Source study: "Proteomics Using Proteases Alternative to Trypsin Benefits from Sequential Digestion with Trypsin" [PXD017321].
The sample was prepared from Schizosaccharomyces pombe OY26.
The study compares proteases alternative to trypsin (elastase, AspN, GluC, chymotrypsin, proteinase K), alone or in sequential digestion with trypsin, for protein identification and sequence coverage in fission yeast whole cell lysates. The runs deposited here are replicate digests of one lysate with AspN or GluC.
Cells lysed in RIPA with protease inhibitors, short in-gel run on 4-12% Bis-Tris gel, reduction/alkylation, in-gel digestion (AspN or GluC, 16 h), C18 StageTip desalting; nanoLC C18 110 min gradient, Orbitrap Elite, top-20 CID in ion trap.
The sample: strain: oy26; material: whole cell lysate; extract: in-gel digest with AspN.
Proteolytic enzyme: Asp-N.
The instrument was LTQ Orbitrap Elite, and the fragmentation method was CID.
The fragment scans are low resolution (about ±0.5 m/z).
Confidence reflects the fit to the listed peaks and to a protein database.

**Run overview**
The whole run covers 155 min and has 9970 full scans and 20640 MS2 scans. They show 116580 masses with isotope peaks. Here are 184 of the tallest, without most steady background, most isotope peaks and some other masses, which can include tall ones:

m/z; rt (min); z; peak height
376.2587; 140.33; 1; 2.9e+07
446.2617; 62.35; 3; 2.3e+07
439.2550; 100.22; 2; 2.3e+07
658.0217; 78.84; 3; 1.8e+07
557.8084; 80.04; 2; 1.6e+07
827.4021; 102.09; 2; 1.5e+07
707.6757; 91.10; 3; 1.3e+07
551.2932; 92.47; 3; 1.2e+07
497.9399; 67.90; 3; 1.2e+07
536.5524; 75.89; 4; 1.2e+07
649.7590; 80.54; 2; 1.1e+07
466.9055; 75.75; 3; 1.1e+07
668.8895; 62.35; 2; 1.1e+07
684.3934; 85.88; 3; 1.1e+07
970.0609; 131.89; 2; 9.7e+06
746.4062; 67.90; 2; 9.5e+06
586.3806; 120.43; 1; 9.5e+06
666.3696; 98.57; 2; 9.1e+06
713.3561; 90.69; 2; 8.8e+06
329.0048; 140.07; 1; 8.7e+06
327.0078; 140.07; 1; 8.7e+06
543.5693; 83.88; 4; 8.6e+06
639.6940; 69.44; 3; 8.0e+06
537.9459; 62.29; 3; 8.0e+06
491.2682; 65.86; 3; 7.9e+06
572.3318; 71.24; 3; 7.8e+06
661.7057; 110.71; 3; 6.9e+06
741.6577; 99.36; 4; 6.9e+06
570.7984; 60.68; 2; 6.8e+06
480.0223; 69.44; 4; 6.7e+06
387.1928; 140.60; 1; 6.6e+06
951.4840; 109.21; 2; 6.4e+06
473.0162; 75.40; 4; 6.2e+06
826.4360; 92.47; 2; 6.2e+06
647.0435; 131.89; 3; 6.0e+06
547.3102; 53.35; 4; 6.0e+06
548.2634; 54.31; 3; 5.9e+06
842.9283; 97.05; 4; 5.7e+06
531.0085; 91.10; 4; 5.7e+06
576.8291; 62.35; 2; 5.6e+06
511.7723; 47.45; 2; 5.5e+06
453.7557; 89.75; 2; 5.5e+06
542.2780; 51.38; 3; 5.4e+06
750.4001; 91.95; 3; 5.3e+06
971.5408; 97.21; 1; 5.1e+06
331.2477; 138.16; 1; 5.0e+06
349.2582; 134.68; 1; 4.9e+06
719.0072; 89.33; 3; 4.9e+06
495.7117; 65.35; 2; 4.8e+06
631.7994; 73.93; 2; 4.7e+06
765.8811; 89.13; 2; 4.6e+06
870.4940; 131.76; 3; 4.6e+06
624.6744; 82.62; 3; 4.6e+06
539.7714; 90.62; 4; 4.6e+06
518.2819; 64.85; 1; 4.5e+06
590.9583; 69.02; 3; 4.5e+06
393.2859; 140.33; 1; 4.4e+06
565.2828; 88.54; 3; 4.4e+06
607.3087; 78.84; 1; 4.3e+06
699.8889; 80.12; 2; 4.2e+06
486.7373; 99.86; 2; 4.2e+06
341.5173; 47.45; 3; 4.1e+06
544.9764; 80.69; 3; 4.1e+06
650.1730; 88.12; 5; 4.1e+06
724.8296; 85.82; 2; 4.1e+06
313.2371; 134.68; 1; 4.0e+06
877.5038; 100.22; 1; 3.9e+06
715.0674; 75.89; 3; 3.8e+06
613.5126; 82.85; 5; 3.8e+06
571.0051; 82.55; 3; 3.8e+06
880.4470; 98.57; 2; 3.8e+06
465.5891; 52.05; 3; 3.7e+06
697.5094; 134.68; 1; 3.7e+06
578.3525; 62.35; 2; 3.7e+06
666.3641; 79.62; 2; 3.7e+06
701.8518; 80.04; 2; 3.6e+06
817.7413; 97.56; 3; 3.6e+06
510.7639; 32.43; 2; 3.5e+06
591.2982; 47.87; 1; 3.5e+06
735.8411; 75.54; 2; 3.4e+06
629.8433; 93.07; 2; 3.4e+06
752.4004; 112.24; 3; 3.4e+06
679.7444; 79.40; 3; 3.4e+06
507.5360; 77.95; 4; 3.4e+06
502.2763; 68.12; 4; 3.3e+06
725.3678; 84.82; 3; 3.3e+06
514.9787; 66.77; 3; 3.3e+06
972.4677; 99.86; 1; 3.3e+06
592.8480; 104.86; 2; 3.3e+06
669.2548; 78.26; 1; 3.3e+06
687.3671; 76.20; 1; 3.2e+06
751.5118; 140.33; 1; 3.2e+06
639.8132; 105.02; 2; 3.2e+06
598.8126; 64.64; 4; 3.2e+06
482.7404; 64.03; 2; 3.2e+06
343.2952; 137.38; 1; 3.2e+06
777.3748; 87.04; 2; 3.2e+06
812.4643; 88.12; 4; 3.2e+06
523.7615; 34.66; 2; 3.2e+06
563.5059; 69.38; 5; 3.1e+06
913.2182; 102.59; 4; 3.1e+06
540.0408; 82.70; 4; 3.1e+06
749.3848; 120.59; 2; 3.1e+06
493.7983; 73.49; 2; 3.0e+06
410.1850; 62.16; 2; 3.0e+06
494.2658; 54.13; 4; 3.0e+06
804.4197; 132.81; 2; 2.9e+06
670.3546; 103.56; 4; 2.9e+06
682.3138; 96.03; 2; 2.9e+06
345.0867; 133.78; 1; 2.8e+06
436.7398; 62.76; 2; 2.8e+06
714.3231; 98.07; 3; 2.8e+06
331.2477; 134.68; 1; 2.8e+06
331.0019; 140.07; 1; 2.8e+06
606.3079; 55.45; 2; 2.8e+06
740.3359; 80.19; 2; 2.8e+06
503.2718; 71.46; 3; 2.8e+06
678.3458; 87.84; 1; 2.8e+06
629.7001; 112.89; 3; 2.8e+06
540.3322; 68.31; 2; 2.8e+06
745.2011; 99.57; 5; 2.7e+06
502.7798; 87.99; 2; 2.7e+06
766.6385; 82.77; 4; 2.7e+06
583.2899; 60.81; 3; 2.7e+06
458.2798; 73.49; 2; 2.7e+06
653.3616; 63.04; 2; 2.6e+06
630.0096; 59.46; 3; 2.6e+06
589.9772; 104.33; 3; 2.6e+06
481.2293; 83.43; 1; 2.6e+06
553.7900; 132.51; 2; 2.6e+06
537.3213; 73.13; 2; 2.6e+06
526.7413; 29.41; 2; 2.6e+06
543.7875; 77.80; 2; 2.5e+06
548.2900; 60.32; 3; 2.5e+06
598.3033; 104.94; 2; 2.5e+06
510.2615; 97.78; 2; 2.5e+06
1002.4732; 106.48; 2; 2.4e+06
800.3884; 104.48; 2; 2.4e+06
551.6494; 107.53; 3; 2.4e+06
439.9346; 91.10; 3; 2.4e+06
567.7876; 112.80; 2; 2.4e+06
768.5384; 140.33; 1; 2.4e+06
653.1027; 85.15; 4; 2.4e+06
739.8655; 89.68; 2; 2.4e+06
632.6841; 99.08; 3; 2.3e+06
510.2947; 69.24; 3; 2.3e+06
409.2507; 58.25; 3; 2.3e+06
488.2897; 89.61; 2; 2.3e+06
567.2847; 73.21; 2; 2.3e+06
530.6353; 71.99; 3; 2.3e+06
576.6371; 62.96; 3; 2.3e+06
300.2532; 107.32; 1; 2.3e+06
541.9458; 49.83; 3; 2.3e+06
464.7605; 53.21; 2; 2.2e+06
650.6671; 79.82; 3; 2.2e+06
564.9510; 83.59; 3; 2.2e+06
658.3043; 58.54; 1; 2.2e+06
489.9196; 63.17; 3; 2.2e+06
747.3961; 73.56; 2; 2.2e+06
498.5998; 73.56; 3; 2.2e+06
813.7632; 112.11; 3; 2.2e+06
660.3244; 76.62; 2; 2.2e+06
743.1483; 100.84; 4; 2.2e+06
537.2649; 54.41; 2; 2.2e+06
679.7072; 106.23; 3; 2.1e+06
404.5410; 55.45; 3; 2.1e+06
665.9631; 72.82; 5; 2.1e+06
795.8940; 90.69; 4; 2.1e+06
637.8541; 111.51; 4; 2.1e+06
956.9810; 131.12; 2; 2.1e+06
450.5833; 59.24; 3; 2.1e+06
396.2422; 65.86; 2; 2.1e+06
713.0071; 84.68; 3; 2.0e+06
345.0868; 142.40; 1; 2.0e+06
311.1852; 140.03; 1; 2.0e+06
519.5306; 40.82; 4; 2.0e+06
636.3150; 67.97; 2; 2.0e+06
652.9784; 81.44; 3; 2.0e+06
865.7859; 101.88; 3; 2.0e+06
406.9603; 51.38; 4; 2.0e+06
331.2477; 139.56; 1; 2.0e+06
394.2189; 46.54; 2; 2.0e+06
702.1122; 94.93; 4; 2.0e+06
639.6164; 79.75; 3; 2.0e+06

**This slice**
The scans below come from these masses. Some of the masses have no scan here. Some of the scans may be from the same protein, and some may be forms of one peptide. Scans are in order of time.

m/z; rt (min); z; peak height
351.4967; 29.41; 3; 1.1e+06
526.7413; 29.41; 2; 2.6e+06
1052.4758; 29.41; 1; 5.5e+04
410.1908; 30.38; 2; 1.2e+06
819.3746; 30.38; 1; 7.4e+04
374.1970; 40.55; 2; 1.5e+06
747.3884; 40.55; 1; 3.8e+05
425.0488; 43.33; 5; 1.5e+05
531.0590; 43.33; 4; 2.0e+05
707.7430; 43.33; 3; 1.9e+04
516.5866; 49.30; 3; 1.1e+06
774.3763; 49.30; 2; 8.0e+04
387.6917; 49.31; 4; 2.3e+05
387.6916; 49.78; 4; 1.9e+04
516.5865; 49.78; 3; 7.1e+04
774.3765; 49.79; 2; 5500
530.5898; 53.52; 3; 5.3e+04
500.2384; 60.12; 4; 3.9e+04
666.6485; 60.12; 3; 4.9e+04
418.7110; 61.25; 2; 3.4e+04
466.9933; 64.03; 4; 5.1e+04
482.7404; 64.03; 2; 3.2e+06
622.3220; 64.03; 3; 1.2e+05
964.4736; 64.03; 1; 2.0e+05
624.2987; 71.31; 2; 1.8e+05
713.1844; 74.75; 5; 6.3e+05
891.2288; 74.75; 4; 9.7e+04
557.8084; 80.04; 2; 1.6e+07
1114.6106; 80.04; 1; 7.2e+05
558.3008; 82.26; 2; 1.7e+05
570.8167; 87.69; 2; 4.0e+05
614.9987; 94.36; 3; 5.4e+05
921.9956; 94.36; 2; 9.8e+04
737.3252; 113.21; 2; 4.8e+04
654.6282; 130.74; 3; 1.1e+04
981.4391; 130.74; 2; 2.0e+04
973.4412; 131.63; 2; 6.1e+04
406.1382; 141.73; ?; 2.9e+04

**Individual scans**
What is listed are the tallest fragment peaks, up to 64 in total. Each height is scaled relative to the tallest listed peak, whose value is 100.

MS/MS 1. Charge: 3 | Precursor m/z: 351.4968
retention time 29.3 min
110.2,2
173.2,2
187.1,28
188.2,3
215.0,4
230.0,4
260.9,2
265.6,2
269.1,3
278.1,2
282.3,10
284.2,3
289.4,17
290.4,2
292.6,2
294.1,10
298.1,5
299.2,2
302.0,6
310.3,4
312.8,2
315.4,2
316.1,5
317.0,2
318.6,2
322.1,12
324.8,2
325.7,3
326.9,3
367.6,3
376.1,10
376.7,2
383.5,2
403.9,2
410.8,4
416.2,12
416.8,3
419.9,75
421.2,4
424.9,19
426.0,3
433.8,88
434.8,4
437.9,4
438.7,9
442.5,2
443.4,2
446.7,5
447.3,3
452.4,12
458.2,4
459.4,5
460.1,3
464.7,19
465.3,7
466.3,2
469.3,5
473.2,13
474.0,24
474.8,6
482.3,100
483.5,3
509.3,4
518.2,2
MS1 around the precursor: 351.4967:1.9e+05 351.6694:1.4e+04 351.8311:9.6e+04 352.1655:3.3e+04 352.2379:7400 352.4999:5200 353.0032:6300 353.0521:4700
Proposed sequence: DVHNERDPA
Confidence in the match: 99%
From: Glyceraldehyde-3-phosphate dehydrogenase 1 (tdh1, P78958) (or a close relative)
Ion assignments:
| m/z | ion |
|---|---|
| 482.3 | b8^2 |
| 433.8 | b7^2 |
| 419.9 | y7^2 |
| 187.1 | y2 |
| 424.9 | b7-H2O^2 |
| 473.2 | b8-H2O^2 |
| 322.1 | b8^3 |
| 376.1 | b6^2 |
| 294.1 | y5^2 |
| 302.0 | y3 |
| 215.0 | b2 |
| 458.2 | y4 |

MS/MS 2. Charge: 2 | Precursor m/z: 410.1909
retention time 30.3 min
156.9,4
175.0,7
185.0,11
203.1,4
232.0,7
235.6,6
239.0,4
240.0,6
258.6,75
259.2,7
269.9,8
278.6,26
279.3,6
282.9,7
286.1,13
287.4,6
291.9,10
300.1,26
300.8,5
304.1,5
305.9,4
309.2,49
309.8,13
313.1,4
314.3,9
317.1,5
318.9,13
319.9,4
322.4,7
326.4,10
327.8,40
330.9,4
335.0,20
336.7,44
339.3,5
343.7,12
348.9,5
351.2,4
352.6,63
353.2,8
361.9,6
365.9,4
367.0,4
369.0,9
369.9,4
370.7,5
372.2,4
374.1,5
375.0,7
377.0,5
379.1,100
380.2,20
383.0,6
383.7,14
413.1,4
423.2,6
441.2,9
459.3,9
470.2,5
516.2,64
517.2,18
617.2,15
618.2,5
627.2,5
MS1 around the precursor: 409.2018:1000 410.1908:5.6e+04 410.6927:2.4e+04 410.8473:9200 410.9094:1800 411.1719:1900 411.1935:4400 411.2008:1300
Proposed sequence: DSTHGRF
Confidence in the match: 99%
From: Glyceraldehyde-3-phosphate dehydrogenase 1 (tdh1, P78958) (or a close relative)
Ion assignments:
| m/z | ion |
|---|---|
| 379.1 | y3 |
| 258.6 | y4^2 |
| 516.2 | y4 |
| 352.6 | y6^2 |
| 309.2 | y5^2 |
| 327.8 | b6^2 |
| 380.2 | y3+i |
| 517.2 | y4+i |
| 617.2 | y5 |
| 286.1 | b3-H2O |
| 185.0 | b2-H2O |
| 441.2 | b4 |
| 175.0 | a2 |
| 423.2 | b4-H2O |
| 618.2 | y5+i |
| 203.1 | b2 |

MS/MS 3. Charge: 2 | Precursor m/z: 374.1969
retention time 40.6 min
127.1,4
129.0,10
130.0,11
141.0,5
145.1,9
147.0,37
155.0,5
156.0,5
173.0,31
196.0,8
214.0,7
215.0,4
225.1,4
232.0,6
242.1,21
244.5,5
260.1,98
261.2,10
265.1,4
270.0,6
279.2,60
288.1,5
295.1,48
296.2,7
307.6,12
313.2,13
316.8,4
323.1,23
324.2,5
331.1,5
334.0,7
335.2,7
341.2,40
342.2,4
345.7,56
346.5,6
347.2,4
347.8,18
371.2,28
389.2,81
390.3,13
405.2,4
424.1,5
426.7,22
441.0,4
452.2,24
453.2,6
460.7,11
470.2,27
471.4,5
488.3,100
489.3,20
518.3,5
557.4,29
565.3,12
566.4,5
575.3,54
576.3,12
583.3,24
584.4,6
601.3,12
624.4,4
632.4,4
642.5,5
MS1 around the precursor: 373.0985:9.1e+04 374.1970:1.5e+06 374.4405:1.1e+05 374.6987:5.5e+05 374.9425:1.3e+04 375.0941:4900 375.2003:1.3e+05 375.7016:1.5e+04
Proposed sequence: DGSVEIK
Confidence in the match: 99%
From: Glyceraldehyde-3-phosphate dehydrogenase 1 (tdh1, P78958)
Ion assignments:
| m/z | ion |
|---|---|
| 488.3 | y4 |
| 260.1 | b3 or y2 |
| 389.2 | y3 |
| 575.3 | y5 |
| 341.2 | b4-H2O |
| 147.0 | y1 |
| 173.0 | b2 |
| 371.2 | y3-H2O |
| 470.2 | b5-H2O |
| 583.3 | b6-H2O |
| 242.1 | b3-H2O |
| 489.3 | y4+i |
| 390.3 | y3+i |
| 601.3 | b6 |
| 576.3 | y5+i |
| 129.0 | y1-H2O |
| 145.1 | a2 |
| 584.4 | b6-H2O+i |
| 232.0 | a3 |
| 331.1 | a4 |
| 155.0 | b2-H2O |
| 632.4 | y6 |

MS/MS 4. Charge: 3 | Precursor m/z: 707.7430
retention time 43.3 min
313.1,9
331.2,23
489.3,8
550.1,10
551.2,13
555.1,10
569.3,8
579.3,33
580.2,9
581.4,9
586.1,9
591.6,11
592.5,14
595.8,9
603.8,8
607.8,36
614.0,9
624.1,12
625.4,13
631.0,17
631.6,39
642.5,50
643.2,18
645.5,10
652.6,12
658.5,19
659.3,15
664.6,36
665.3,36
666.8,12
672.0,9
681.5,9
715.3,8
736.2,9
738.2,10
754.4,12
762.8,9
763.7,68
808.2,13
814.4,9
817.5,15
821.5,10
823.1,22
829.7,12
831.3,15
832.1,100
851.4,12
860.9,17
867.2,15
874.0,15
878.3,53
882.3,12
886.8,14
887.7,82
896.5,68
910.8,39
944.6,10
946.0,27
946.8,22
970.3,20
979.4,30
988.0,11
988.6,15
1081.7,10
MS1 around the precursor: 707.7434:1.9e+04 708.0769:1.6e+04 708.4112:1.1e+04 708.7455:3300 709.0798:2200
Proposed sequence: ETASAHLKGGAKRVIISAPSK
Confidence in the match: 99%
From: Glyceraldehyde-3-phosphate dehydrogenase 1 (tdh1, P78958) (or a close relative)
Ion assignments:
| m/z | ion |
|---|---|
| 896.5 | b18^2 |
| 642.5 | y13^2 |
| 910.8 | y18^2 |
| 607.8 | y18^3 |
| 579.3 | b6-H2O |
| 331.2 | y3 |
| 860.9 | b17^2 |
| 867.2 | y17^2 |
| 550.1 | y10^2 |
| 944.6 | b19^2 |
| 313.1 | y3-H2O |
| 580.2 | b6-H2O+i |
| 814.4 | y8 |
| 614.0 | y12^2 |
| 489.3 | y5 |
| 715.3 | y7 |

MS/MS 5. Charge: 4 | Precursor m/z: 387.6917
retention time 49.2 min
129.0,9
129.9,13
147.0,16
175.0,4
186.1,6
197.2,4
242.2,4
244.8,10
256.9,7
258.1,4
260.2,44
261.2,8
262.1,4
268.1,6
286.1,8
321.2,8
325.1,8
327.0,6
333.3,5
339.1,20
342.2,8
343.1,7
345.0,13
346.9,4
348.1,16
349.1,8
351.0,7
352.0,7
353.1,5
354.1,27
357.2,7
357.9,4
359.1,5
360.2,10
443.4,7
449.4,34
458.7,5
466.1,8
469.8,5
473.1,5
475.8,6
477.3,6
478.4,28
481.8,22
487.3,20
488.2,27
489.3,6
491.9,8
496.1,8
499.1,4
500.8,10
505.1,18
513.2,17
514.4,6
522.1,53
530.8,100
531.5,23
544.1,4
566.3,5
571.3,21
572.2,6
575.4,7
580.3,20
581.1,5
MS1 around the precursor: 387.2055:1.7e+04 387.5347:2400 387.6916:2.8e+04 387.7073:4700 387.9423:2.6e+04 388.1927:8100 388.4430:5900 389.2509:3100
Relative to scan 3, the neutral mass is about 800.36 Da heavier. Shared peaks include scan 3's y1, y4 and y5.
Proposed sequence: DSTHGRFDGSVEIK
Confidence in the match: 99%
From: Glyceraldehyde-3-phosphate dehydrogenase 1 (tdh1, P78958)
Ion assignments:
| m/z | ion |
|---|---|
| 530.8 | b10^2 |
| 522.1 | b10-H2O^2 or b10-NH3^2 |
| 260.2 | y2 |
| 449.4 | y12^3 |
| 478.4 | b9-H2O^2 or y13^3 |
| 488.2 | y4 |
| 571.3 | b11-H2O^2 |
| 487.3 | b9^2 |
| 580.3 | b11^2 |
| 147.0 | y1 |
| 244.8 | y4^2 |
| 129.0 | y1-H2O |
| 575.4 | y5 |
| 489.3 | y4+i |
| 175.0 | a2 |

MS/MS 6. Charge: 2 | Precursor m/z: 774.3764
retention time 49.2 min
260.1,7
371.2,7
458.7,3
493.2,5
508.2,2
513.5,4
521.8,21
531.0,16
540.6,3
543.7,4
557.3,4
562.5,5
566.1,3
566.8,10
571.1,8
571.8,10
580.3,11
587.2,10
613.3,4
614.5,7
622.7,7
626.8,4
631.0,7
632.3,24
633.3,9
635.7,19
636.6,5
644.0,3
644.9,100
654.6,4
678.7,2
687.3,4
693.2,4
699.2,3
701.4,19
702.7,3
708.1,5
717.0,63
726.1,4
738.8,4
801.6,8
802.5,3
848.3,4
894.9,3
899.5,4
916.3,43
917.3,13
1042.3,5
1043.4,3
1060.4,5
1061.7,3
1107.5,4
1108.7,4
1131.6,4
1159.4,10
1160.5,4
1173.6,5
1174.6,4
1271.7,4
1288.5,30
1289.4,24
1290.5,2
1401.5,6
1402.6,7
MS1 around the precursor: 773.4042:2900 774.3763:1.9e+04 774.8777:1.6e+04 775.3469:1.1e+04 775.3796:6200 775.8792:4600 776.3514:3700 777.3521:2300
The same neutral mass as scan 5, in a different charge state and at about the same time. The peaks in common include that scan's b10^2, b11^2 and y2.
Proposed sequence: DSTHGRFDGSVEIK
Confidence in the match: 99%
From: Glyceraldehyde-3-phosphate dehydrogenase 1 (tdh1, P78958)
Ion assignments:
| m/z | ion |
|---|---|
| 644.9 | b12^2 |
| 717.0 | y13^2 |
| 916.3 | b8 |
| 1288.5 | b12 |
| 632.3 | y6 |
| 1289.4 | b12+i |
| 521.8 | b10-H2O^2 |
| 635.7 | b12-H2O^2 |
| 701.4 | b13^2 |
| 531.0 | b10^2 |
| 917.3 | b8+i |
| 580.3 | b11^2 |
| 1159.4 | b11 |
| 633.3 | y6+i |
| 622.7 | y11^2 |
| 371.2 | y3-H2O |
| 260.1 | y2 |
| 1401.5 | b13 |
| 1042.3 | b10-H2O |
| 1060.4 | b10 |
| 1107.5 | y10 |
| 557.3 | y5-H2O |
| 1160.5 | b11+i |

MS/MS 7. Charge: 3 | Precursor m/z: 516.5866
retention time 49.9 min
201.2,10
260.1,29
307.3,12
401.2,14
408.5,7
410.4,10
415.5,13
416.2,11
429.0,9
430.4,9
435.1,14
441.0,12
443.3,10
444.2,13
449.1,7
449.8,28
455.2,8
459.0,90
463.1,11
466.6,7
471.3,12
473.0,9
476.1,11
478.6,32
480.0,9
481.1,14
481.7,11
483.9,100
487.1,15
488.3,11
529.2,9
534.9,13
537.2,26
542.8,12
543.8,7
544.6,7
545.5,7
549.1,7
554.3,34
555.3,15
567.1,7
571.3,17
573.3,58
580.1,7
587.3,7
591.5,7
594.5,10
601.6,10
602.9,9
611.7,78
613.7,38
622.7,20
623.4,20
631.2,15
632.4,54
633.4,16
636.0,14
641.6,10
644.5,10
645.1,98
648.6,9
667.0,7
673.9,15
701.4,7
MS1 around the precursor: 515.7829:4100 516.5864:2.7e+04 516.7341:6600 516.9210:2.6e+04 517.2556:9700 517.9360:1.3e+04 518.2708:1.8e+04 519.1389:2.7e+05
The same neutral mass as scan 5, at another charge. The peaks in common include scan 5's b9^2, b11^2 and y2.
Proposed sequence: DSTHGRFDGSVEIK
Confidence in the match: 99%
From: Glyceraldehyde-3-phosphate dehydrogenase 1 (tdh1, P78958)
Ion assignments:
| m/z | ion |
|---|---|
| 645.1 | b12^2 |
| 459.0 | b8^2 |
| 632.4 | y6 |
| 554.3 | y10^2 |
| 260.1 | y2 |
| 622.7 | y11^2 |
| 633.4 | y6+i |
| 487.1 | b9^2 |
| 401.2 | b7^2 |
| 701.4 | b13^2 |
| 580.1 | b11^2 |

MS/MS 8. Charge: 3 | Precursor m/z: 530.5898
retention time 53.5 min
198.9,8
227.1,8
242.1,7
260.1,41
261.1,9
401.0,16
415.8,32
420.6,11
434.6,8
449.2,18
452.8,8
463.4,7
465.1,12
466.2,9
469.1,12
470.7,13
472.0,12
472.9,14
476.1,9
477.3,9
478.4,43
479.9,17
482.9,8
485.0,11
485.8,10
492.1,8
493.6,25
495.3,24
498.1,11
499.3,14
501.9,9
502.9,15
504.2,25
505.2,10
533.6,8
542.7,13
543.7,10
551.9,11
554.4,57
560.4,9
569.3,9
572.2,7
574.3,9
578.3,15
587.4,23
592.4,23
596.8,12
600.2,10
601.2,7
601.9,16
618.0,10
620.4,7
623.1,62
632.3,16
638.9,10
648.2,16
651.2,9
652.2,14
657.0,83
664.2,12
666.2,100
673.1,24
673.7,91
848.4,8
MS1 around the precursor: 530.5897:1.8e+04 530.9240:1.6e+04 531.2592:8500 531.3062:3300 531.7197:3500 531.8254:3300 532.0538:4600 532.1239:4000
Relative to scan 6, the neutral mass is about 42.01 Da heavier. The peaks in common include that scan's y2, y6 and y11^2. Shifted by that mass, divided by the ion's charge: that scan's b10^2 to 551.9, b12^2 to 666.2.
Proposed sequence: [Acetyl]-DSTHGRFDGSVEIK
Confidence in the match: 80%
Not ruled out: another sequence or form, 20%
From: Glyceraldehyde-3-phosphate dehydrogenase 1 (tdh1, P78958), if the peptide is right
Ion assignments:
| m/z | ion |
|---|---|
| 666.2 | b12^2 |
| 673.7 | y12^2 |
| 657.0 | b12-H2O^2 |
| 623.1 | y11^2 |
| 554.4 | y10^2 |
| 478.4 | y13^3 |
| 260.1 | y2 |
| 415.8 | y11^3 |
| 479.9 | b8^2 |
| 632.3 | y6 |
| 465.1 | b4-H2O |
| 551.9 | b10^2 |
| 227.1 | b2-H2O |

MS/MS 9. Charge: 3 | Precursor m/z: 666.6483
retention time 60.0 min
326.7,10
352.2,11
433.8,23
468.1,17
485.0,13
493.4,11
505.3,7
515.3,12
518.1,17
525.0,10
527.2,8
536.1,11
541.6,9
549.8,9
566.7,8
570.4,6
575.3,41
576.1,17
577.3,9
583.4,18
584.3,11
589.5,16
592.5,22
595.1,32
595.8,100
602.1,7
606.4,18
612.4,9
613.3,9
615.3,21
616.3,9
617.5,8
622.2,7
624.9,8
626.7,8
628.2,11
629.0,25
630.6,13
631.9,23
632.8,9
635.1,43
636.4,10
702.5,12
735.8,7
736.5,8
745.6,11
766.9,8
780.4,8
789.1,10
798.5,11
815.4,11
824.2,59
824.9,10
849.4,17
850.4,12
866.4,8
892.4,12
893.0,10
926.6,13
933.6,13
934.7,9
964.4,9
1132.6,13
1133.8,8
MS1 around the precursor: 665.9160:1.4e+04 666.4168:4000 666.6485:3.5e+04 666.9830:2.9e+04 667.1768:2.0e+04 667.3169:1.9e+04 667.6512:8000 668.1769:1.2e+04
Compared with scan 1, the neutral mass is about 945.45 Da heavier. Recurring here: scan 1's b7^2. Shifted by that mass, divided by the ion's charge: that scan's y2 to 1132.6 (y11 here), y5^2 to 766.9 (y14^2 here), y7^2 to 892.4 (y16^2 here).
Proposed sequence: DVHNERDPADIKWSTSGA
Confidence in the match: 99%
From: Glyceraldehyde-3-phosphate dehydrogenase 1 (tdh1, P78958)
Ion assignments:
| m/z | ion |
|---|---|
| 824.2 | y15^2 |
| 575.3 | b10^2 |
| 595.1 | b5 |
| 433.8 | b7^2 |
| 631.9 | b11^2 |
| 518.1 | y10^2 or b9^2 |
| 849.4 | y8 |
| 926.6 | b16^2 |
| 1132.6 | y11 |
| 892.4 | y16^2 |
| 702.5 | y13^2 |
| 352.2 | b3 |
| 789.1 | b13^2 |
| 964.4 | y9 |
| 736.5 | y7 |
| 766.9 | y14^2 |
| 866.4 | b7 |
| 1133.8 | y11+i |

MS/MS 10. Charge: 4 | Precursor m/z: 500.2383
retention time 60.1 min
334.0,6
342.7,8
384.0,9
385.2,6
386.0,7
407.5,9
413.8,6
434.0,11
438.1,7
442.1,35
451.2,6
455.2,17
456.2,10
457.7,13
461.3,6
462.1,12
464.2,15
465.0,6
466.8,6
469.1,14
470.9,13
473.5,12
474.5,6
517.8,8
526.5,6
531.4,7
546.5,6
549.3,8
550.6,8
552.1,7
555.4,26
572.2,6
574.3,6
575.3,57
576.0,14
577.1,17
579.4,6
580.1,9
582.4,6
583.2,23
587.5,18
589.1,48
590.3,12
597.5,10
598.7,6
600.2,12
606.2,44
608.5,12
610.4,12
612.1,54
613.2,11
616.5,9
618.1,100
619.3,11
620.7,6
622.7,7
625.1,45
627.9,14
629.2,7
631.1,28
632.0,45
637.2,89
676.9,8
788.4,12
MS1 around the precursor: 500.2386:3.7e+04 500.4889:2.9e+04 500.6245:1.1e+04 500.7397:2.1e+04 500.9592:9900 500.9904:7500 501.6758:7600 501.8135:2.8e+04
The same neutral mass as scan 9, in a different charge state and at about the same time. The peaks in common include scan 9's b7^2, b10^2 and b11^2.
Proposed sequence: DVHNERDPADIKWSTSGA
Confidence in the match: 99%
From: Glyceraldehyde-3-phosphate dehydrogenase 1 (tdh1, P78958)
Ion assignments:
| m/z | ion |
|---|---|
| 618.1 | b16^3 |
| 637.2 | b17^3 |
| 575.3 | b10^2 |
| 589.1 | b15^3 |
| 632.0 | b11^2 |
| 608.5 | y6 |
| 434.0 | b7^2 |
| 517.8 | b9^2 |

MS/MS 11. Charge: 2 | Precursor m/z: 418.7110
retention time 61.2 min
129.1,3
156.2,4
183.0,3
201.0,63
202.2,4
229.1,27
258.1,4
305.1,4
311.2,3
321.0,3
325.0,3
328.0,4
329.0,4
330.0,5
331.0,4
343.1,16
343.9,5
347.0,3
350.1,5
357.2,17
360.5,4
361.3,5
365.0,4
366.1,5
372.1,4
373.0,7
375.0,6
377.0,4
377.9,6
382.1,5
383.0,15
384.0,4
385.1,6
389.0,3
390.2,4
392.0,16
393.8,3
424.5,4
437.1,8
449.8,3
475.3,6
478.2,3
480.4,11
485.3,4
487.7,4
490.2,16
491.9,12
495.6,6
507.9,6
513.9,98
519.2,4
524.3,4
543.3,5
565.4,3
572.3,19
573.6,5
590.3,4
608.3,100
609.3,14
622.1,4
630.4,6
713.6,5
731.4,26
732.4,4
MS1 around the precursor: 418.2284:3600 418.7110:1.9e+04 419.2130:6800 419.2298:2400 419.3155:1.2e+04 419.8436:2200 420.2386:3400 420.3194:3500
Proposed sequence: DIKWSTS
Confidence in the match: 99%
From: Glyceraldehyde-3-phosphate dehydrogenase 1 (tdh1, P78958)
Ion assignments:
| m/z | ion |
|---|---|
| 608.3 | y5 |
| 201.0 | a2 |
| 229.1 | b2 |
| 731.4 | b6 |
| 357.2 | b3 |
| 609.3 | y5+i |
| 630.4 | b5 |
| 543.3 | b4 |
| 590.3 | y5-H2O |
| 732.4 | b6+i |

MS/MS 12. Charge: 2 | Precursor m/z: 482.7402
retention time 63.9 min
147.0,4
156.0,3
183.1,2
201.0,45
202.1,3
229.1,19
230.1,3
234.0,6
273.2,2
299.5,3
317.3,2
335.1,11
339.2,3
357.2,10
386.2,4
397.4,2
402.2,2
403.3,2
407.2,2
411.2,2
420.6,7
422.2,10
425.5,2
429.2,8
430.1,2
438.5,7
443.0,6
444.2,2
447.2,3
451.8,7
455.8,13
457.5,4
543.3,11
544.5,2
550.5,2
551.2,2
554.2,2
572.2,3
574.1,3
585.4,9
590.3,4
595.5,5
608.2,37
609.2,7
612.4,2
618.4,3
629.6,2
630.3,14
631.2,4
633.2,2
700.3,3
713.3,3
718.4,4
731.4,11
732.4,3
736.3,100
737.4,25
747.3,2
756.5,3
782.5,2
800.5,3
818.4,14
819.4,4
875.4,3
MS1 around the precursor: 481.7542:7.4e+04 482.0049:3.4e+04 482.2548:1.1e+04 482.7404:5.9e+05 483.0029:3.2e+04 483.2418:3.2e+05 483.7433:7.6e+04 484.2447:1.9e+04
Relative to scan 11, the neutral mass is about 128.06 Da heavier. Recurring here: that scan's b2, b3, b4, b5 and b6. Moved by the same mass: that scan's y5 to 736.3 (y7 here).
Proposed sequence: DIKWSTSGA
Confidence in the match: 99%
From: Glyceraldehyde-3-phosphate dehydrogenase 1 (tdh1, P78958)
Ion assignments:
| m/z | ion |
|---|---|
| 736.3 | y7 |
| 201.0 | a2 |
| 608.2 | y6 |
| 737.4 | y7+i |
| 229.1 | b2 |
| 818.4 | b7 |
| 630.3 | b5 |
| 543.3 | b4 |
| 335.1 | y4 |
| 731.4 | b6 |
| 422.2 | y5 |
| 357.2 | b3 |
| 609.2 | y6+i |
| 234.0 | y3 |
| 147.0 | y2 |
| 819.4 | b7+i |
| 590.3 | y6-H2O |
| 631.2 | b5+i |
| 718.4 | y7-H2O |
| 339.2 | b3-H2O |
| 875.4 | b8 |
| 732.4 | b6+i |
| 713.3 | b6-H2O |
| 612.4 | b5-H2O |
| 544.5 | b4+i |

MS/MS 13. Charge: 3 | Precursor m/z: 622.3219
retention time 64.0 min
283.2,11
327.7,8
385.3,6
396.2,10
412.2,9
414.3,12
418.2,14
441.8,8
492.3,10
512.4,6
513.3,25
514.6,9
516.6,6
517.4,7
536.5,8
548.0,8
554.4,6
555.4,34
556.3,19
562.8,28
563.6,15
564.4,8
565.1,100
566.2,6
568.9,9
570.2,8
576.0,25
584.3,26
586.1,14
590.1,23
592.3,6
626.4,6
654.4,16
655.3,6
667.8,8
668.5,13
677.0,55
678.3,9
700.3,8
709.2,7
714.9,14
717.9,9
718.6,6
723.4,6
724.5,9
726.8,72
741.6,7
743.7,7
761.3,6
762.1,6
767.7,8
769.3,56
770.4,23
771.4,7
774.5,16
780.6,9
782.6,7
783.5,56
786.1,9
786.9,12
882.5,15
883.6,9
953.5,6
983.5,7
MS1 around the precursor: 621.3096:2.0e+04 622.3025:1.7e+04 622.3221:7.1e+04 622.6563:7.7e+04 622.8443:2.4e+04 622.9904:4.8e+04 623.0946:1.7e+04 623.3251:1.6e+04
Proposed sequence: DGKLVIDGNAIDVHNER
Confidence in the match: 99%
From: Glyceraldehyde-3-phosphate dehydrogenase 1 (tdh1, P78958)
Ion assignments:
| m/z | ion |
|---|---|
| 565.1 | y15^3 |
| 726.8 | y13^2 |
| 769.3 | y6 |
| 677.0 | y12^2 |
| 555.4 | y4 |
| 562.8 | y10^2 |
| 584.3 | y16^3 |
| 513.3 | b5 |
| 770.4 | y6+i |
| 654.4 | y5 |
| 882.5 | y7 |
| 418.2 | y3 |
| 414.3 | b4 |
| 283.2 | b3-H2O |
| 396.2 | b4-H2O |
| 492.3 | b10^2 |
| 883.6 | y7+i |
| 724.5 | b14^2 |
| 327.7 | y5^2 |
| 441.8 | y7^2 |
| 983.5 | b10 |
| 385.3 | y6^2 |
| 655.3 | y5+i |
| 723.4 | b7-H2O |
| 626.4 | b6 |
| 953.5 | y8 |

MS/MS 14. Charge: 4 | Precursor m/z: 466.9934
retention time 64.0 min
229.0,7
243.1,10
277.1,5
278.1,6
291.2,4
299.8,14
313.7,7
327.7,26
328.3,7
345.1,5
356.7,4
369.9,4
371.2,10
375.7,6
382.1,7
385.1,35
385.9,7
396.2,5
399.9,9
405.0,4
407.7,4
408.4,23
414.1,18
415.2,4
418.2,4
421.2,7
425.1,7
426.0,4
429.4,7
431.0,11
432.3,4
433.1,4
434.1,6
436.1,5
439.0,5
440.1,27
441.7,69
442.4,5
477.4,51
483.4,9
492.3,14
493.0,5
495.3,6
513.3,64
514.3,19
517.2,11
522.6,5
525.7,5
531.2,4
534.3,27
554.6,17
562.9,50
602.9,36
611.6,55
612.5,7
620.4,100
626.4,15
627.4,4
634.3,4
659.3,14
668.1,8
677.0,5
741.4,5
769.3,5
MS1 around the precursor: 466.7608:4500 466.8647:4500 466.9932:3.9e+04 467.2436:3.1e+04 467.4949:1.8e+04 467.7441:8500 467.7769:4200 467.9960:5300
The same neutral mass as scan 13, in a different charge state and at about the same time. The peaks in common include that scan's b6, b10^2, y3, y5^2, y6, y6^2, y7^2 and y10^2.
Proposed sequence: DGKLVIDGNAIDVHNER
Confidence in the match: 99%
From: Glyceraldehyde-3-phosphate dehydrogenase 1 (tdh1, P78958)
Ion assignments:
| m/z | ion |
|---|---|
| 620.4 | y11^2 |
| 441.7 | y7^2 |
| 513.3 | b5 |
| 477.4 | y8^2 |
| 562.9 | y10^2 |
| 385.1 | y6^2 |
| 534.3 | y9^2 |
| 327.7 | y5^2 |
| 514.3 | b5+i |
| 414.1 | b4 or y11^3 |
| 626.4 | b6 |
| 492.3 | b10^2 |
| 371.2 | b7^2 |
| 399.9 | b8^2 |
| 483.4 | b10-H2O^2 or b14^3 |
| 741.4 | b7 |
| 396.2 | b4-H2O |
| 769.3 | y6 |
| 418.2 | y3 |
| 627.4 | b6+i |

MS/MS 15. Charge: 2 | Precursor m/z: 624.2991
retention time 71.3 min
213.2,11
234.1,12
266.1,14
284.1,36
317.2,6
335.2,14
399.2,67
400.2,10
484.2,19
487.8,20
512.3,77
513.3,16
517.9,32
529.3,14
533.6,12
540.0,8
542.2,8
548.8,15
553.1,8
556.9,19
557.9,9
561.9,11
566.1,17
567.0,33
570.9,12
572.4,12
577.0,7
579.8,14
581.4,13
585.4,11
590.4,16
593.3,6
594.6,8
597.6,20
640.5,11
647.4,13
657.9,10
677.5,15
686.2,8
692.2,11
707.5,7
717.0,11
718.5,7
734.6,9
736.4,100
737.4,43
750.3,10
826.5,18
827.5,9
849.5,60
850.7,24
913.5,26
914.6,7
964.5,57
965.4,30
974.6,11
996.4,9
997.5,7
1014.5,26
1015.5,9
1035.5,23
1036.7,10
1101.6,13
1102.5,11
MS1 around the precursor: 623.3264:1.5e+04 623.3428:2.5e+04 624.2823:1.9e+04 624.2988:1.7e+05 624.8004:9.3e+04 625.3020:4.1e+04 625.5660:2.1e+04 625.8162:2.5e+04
Compared with scan 12, the neutral mass is about 283.12 Da heavier. Recurring here: scan 12's y3, y4 and y7. Shifted by that mass: that scan's b2 to 512.3 (b5 here), b3 to 640.5 (b6 here), b4 to 826.5 (b7 here), b5 to 913.5 (b8 here), b6 to 1014.5 (b9 here).
Proposed sequence: DPADIKWSTSGA
Confidence in the match: 99%
From: Glyceraldehyde-3-phosphate dehydrogenase 1 (tdh1, P78958)
Ion assignments:
| m/z | ion |
|---|---|
| 736.4 | y7 |
| 512.3 | b5 |
| 399.2 | b4 |
| 849.5 | y8 |
| 964.5 | y9 |
| 737.4 | y7+i |
| 284.1 | b3 |
| 567.0 | y11^2 |
| 965.4 | y9+i |
| 1014.5 | b9 |
| 913.5 | b8 |
| 1035.5 | y10 |
| 484.2 | a5 |
| 826.5 | b7 |
| 513.3 | b5+i |
| 335.2 | y4 |
| 266.1 | b3-H2O |
| 1101.6 | b10 |
| 234.1 | y3 |
| 640.5 | b6 |
| 213.2 | b2 |
| 1102.5 | b10+i |
| 400.2 | b4+i |
| 1036.7 | y10+i |
| 827.5 | b7+i |
| 996.4 | b9-H2O |
| 1015.5 | b9+i |
| 718.5 | y7-H2O |
| 914.6 | b8+i |
| 317.2 | y4-H2O |

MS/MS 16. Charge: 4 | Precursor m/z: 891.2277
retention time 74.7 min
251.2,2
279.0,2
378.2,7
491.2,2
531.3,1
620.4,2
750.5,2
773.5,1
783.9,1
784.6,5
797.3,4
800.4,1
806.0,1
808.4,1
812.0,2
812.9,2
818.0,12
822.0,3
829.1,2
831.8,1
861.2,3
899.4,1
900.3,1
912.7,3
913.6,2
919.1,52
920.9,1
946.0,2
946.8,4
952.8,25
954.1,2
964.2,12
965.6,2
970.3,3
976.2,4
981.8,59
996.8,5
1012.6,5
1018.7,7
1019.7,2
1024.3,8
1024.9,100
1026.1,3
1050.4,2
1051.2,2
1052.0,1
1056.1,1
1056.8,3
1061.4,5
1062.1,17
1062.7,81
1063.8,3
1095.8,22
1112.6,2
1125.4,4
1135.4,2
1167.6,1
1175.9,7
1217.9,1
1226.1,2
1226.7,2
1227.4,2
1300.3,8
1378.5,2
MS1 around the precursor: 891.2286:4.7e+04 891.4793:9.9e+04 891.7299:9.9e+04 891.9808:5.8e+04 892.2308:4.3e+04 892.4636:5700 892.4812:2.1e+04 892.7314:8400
Proposed sequence: DYVIESTGVFTTQETASAHLKGGAKRVIISAPSK
Confidence in the match: 99%
From: Glyceraldehyde-3-phosphate dehydrogenase 1 (tdh1, P78958)
Ion assignments:
| m/z | ion |
|---|---|
| 1024.9 | b29^3 or y30^3 |
| 1062.7 | y31^3 |
| 981.8 | y29^3 |
| 919.1 | y27^3 |
| 952.8 | y28^3 |
| 818.0 | y24^3 |
| 964.2 | b9 |
| 797.3 | y8-NH3 |
| 970.3 | y9 |
| 750.5 | y22^3 |
| 279.0 | b2 |

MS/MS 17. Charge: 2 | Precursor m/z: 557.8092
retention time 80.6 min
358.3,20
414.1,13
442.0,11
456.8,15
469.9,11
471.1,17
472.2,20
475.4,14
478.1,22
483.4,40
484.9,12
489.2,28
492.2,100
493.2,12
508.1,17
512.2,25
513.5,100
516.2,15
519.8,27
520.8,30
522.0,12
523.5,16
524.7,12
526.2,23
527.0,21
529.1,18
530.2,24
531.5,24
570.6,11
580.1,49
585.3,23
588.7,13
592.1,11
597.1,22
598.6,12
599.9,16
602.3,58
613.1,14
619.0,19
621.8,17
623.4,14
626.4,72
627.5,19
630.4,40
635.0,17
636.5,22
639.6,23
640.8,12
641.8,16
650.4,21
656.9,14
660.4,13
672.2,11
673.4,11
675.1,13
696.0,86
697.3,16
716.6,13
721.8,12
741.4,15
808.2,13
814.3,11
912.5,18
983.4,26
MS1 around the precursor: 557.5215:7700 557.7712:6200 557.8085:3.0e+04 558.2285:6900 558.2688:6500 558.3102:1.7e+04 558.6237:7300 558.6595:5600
Compared with scan 13, this peptide measures about 750.34 Da lighter. Shared peaks include that scan's b6, b10 and b10^2.
Proposed sequence: DGKLVIDGNAI
Confidence in the match: 99%
From: Glyceraldehyde-3-phosphate dehydrogenase 1 (tdh1, P78958)
Ion assignments:
| m/z | ion |
|---|---|
| 492.2 | b10^2 |
| 626.4 | b6 |
| 602.3 | y6 |
| 489.2 | y5 |
| 983.4 | b10 |
| 585.3 | y6-NH3 |
| 627.5 | b6+i |
| 912.5 | b9 |
| 741.4 | b7 |

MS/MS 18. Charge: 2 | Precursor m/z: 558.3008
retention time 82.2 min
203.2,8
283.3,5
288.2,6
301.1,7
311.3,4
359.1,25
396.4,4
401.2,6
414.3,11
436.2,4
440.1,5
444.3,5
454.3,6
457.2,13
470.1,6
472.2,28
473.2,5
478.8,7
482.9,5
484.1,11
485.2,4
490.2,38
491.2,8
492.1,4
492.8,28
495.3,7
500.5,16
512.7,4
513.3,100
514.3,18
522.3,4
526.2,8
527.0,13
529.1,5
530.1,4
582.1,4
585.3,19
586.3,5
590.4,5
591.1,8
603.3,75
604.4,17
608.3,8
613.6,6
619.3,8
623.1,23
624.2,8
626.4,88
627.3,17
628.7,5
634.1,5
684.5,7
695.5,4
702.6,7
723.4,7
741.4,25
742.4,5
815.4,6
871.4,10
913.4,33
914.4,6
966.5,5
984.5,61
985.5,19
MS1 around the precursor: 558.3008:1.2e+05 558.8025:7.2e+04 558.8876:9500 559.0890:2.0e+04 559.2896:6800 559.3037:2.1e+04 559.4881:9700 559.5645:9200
Compared with scan 13, the neutral mass is about 749.36 Da lighter. Shared peaks include that scan's b4, b5, b6 and b10^2.
Proposed sequence: DGKLVIDGN[Deamidated]AI
Confidence in the match: 98%
From: Glyceraldehyde-3-phosphate dehydrogenase 1 (tdh1, P78958)
Ion assignments:
| m/z | ion |
|---|---|
| 513.3 | b5 |
| 626.4 | b6 |
| 603.3 | y6 |
| 984.5 | b10 |
| 490.2 | y5 |
| 913.4 | b9 |
| 492.8 | b10^2 |
| 472.2 | y5-H2O or y9^2 |
| 741.4 | b7 |
| 985.5 | b10+i |
| 585.3 | y6-H2O |
| 514.3 | b5+i |
| 604.4 | y6+i |
| 627.3 | b6+i |
| 457.2 | b9^2 |
| 414.3 | b4 |
| 491.2 | y5+i |
| 608.3 | b6-H2O |
| 203.2 | y2 |
| 723.4 | b7-H2O |
| 495.3 | b5-H2O |
| 815.4 | y8 |
| 914.4 | b9+i |
| 742.4 | b7+i |
| 966.5 | b10-H2O |

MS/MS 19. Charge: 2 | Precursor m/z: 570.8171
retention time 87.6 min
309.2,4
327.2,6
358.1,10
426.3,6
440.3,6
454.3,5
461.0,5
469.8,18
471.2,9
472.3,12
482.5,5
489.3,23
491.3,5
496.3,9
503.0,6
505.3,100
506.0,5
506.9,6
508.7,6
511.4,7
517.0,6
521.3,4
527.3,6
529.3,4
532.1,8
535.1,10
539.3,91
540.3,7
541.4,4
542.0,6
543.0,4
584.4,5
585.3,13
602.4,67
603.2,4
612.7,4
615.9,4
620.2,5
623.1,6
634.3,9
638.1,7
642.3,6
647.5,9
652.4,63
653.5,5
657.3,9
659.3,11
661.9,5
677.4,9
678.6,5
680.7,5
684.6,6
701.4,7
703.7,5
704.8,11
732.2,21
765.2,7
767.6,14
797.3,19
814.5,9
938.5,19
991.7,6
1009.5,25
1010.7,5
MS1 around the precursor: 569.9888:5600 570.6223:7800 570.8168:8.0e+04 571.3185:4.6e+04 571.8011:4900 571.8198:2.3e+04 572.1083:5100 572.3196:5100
Against scan 17, the neutral mass is about 26.02 Da heavier. Recurring here: scan 17's y5 and y6. Moved by the same mass, divided by the ion's charge: scan 17's b6 to 652.4, b7 to 767.6, b9 to 938.5, b10 to 1009.5, b10^2 to 505.3.
Proposed sequence: [Delta:H(2)C(2)]-DGKLVIDGNAI
Confidence in the match: 80%
Not ruled out: another sequence or form, 20%
From: Glyceraldehyde-3-phosphate dehydrogenase 1 (tdh1, P78958), if the peptide is right
Ion assignments:
| m/z | ion |
|---|---|
| 505.3 | b10^2 |
| 539.3 | b5 |
| 602.4 | y6 |
| 652.4 | b6 |
| 1009.5 | b10 |
| 489.3 | y5 |
| 938.5 | b9 |
| 469.8 | b9^2 |
| 767.6 | b7 |
| 585.3 | y6-NH3 |
| 472.3 | y5-NH3 |
| 814.5 | y8 |
| 634.3 | b6-H2O |
| 701.4 | y7 |
| 540.3 | b5+i |
| 440.3 | b4 |
| 327.2 | b3 |
| 1010.7 | b10+i |
| 653.5 | b6+i |
| 584.4 | y6-H2O |
| 521.3 | b5-H2O |
| 309.2 | b3-H2O |
| 603.2 | y6+i |

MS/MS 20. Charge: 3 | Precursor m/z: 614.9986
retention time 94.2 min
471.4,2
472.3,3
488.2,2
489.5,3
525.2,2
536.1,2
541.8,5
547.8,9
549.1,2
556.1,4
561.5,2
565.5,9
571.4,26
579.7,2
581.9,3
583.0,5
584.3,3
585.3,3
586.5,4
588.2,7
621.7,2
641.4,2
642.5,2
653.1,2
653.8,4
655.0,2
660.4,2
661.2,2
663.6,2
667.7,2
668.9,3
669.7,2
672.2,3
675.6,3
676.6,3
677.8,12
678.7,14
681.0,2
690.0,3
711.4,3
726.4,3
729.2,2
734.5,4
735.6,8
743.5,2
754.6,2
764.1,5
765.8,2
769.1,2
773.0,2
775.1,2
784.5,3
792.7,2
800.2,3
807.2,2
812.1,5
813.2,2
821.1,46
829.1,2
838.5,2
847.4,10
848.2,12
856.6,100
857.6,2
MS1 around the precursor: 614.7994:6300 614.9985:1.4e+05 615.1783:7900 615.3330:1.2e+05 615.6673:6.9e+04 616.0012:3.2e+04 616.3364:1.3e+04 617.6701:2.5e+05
Proposed sequence: DGSVEIKDGKLVIDGNAI
Confidence in the match: 99%
From: Glyceraldehyde-3-phosphate dehydrogenase 1 (tdh1, P78958)
Ion assignments:
| m/z | ion |
|---|---|
| 856.6 | b17^2 |
| 821.1 | b16^2 |
| 678.7 | y13^2 |
| 677.8 | b13^2 |
| 847.4 | b17-H2O^2 |
| 547.8 | b16^3 |

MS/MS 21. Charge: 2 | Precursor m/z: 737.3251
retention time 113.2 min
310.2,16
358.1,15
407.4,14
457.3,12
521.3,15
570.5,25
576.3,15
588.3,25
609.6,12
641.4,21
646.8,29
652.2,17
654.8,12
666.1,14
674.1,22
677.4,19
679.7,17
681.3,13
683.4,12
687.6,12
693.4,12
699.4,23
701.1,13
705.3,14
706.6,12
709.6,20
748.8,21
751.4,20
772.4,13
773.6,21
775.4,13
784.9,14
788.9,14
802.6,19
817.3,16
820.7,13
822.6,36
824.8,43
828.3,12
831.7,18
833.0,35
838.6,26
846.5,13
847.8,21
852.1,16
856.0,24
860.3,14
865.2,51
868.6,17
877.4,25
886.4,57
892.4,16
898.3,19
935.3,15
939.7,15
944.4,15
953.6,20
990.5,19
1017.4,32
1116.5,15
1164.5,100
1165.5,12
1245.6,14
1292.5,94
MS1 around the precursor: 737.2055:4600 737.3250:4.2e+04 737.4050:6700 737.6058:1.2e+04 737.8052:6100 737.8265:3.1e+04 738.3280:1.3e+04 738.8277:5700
Proposed sequence: DLEYMAYMFKY
Confidence in the match: 99%
From: Glyceraldehyde-3-phosphate dehydrogenase 1 (tdh1, P78958)
Ion assignments:
| m/z | ion |
|---|---|
| 1164.5 | b9 |
| 1292.5 | b10 |
| 886.4 | b7 |
| 822.6 | y6 |
| 1017.4 | b8 |
| 588.3 | y4 |
| 751.4 | y5 |
| 310.2 | y2 |
| 358.1 | b3 |
| 521.3 | b4 |
| 1116.5 | y8 |
| 705.3 | b6-H2O |
| 1245.6 | y9 |
| 457.3 | y3 |
| 1165.5 | b9+i |

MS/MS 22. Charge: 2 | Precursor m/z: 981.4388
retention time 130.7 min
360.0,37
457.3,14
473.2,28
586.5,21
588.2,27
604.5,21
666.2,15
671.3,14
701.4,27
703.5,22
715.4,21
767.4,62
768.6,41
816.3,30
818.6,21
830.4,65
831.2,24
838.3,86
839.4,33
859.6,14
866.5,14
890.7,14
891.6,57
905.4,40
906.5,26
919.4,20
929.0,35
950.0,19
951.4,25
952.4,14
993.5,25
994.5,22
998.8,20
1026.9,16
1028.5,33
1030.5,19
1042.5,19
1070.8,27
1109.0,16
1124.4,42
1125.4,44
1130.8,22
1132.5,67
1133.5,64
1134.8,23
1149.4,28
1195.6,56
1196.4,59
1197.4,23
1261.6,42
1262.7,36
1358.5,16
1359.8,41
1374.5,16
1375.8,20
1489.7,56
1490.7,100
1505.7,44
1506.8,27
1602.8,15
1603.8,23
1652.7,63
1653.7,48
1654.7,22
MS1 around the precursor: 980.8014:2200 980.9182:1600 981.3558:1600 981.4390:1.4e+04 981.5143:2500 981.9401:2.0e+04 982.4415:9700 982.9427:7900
Against scan 21, this peptide measures about 488.23 Da heavier. Shared peaks include that scan's y3. Moved by the same mass: that scan's b8 to 1505.7 (b12 here), b9 to 1652.7 (b13 here).
Proposed sequence: DPFIDLEYMAYM[Oxidation]FKY
Confidence in the match: 99%
From: Glyceraldehyde-3-phosphate dehydrogenase 1 (tdh1, P78958)
Ion assignments:
| m/z | ion |
|---|---|
| 838.3 | y6 |
| 1132.5 | y8 |
| 830.4 | b7 |
| 1652.7 | b13 |
| 767.4 | y5 |
| 1489.7 | y11 |
| 1195.6 | b10 |
| 1653.7 | b13+i |
| 1505.7 | b12 |
| 1261.6 | y9 |
| 1124.4 | b9 |
| 360.0 | b3 |
| 1262.7 | y9+i |
| 839.4 | y6+i |
| 473.2 | b4 |
| 701.4 | b6 |
| 588.2 | b5 |
| 1506.8 | b12+i |
| 993.5 | b8 |
| 831.2 | b7+i |
| 604.5 | y4 |
| 1358.5 | b11 |
| 1374.5 | y10 |
| 1602.8 | y12 |
| 457.3 | y3 |
| 866.5 | y13-H2O^2 |

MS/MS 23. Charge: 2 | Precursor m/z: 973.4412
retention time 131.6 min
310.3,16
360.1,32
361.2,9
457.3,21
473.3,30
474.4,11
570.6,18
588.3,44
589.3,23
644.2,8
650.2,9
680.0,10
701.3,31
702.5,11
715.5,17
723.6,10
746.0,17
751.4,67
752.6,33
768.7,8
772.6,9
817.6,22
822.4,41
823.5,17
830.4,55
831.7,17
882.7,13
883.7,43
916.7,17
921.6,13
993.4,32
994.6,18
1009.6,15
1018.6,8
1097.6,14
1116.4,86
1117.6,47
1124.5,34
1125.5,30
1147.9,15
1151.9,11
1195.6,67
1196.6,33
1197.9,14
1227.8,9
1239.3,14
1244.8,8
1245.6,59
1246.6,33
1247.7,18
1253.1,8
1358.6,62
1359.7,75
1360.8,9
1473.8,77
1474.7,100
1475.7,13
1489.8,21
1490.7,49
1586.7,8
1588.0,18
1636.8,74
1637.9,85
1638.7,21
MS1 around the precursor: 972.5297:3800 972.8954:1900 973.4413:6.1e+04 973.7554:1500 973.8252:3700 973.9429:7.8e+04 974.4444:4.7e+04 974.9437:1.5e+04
Compared with scan 22, the neutral mass is about 16.00 Da lighter. Shared peaks include that scan's b3, b4, b6, b7, b8, b9, b10 and y3. Shifted by that mass: scan 22's b12 to 1489.8, b13 to 1636.8, y5 to 751.4, y6 to 822.4, y8 to 1116.4.
Proposed sequence: DPFIDLEYMAYMFKY
Confidence in the match: 99%
From: Glyceraldehyde-3-phosphate dehydrogenase 1 (tdh1, P78958)
Ion assignments:
| m/z | ion |
|---|---|
| 1116.4 | y8 |
| 1637.9 | b13+i |
| 1473.8 | y11 |
| 1636.8 | b13 |
| 1195.6 | b10 |
| 751.4 | y5 |
| 1358.6 | y10 |
| 1245.6 | y9 |
| 830.4 | b7 |
| 1117.6 | y8+i |
| 588.3 | y4 or b5 |
| 822.4 | y6 |
| 1124.5 | b9 |
| 752.6 | y5+i |
| 1196.6 | b10+i |
| 1246.6 | y9+i |
| 360.1 | b3 |
| 993.4 | b8 |
| 701.3 | b6 |
| 473.3 | b4 |
| 1125.5 | b9+i |
| 457.3 | y3 |
| 1489.8 | b12 |
| 994.6 | b8+i |
| 823.5 | y6+i |
| 310.3 | y2 |
| 474.4 | b4+i |
| 680.0 | y10^2 |
| 361.2 | b3+i |
| 1586.7 | y12 |

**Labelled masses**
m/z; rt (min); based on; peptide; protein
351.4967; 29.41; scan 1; DVHNERDPA; tdh1 (or a close relative)
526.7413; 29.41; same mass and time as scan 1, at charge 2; DVHNERDPA; tdh1 (or a close relative)
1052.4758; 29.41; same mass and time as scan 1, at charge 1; DVHNERDPA; tdh1 (or a close relative)
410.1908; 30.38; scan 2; DSTHGRF; tdh1 (or a close relative)
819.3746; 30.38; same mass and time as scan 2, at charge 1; DSTHGRF; tdh1 (or a close relative)
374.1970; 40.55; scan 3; DGSVEIK; tdh1
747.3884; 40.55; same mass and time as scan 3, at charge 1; DGSVEIK; tdh1
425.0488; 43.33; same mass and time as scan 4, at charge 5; ETASAHLKGGAKRVIISAPSK; tdh1 (or a close relative)
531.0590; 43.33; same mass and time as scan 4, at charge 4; ETASAHLKGGAKRVIISAPSK; tdh1 (or a close relative)
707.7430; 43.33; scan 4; ETASAHLKGGAKRVIISAPSK; tdh1 (or a close relative)
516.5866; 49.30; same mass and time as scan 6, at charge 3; DSTHGRFDGSVEIK; tdh1
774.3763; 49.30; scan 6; DSTHGRFDGSVEIK; tdh1
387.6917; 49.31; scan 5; DSTHGRFDGSVEIK; tdh1
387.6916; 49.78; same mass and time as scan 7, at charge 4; DSTHGRFDGSVEIK; tdh1
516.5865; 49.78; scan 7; DSTHGRFDGSVEIK; tdh1
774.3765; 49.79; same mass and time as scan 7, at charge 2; DSTHGRFDGSVEIK; tdh1
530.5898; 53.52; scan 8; [Acetyl]-DSTHGRFDGSVEIK (uncertain); tdh1, if the peptide is right
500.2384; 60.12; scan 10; DVHNERDPADIKWSTSGA; tdh1
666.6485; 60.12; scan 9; DVHNERDPADIKWSTSGA; tdh1
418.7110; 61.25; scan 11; DIKWSTS; tdh1
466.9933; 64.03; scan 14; DGKLVIDGNAIDVHNER; tdh1
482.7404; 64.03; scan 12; DIKWSTSGA; tdh1
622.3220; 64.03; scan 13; DGKLVIDGNAIDVHNER; tdh1
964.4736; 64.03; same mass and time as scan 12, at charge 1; DIKWSTSGA; tdh1
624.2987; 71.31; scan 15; DPADIKWSTSGA; tdh1
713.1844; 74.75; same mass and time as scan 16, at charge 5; DYVIESTGVFTTQETASAHLKGGAKRVIISAPSK; tdh1
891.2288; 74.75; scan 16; DYVIESTGVFTTQETASAHLKGGAKRVIISAPSK; tdh1
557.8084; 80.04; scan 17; DGKLVIDGNAI; tdh1
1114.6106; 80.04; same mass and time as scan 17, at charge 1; DGKLVIDGNAI; tdh1
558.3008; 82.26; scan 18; DGKLVIDGN[Deamidated]AI; tdh1
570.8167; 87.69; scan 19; [Delta:H(2)C(2)]-DGKLVIDGNAI (uncertain); tdh1, if the peptide is right
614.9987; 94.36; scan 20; DGSVEIKDGKLVIDGNAI; tdh1
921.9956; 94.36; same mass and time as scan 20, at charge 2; DGSVEIKDGKLVIDGNAI; tdh1
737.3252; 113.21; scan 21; DLEYMAYMFKY; tdh1
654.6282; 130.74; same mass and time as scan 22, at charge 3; DPFIDLEYMAYM[Oxidation]FKY; tdh1
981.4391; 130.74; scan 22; DPFIDLEYMAYM[Oxidation]FKY; tdh1
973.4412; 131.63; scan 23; DPFIDLEYMAYMFKY; tdh1
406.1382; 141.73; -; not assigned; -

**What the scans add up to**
- Scans 1, 2, 3, 4, 5, 6, 7, 9, 10, 11, 12, 13, 14, 15, 16, 17, 18, 20, 21, 22 and 23: 15 peptides of Glyceraldehyde-3-phosphate dehydrogenase 1 (tdh1, P78958). These scans cover residues 35-126 of its 336 residues. 3 of the peptides could also come from a close relative. Scans 8 and 19 may belong here too.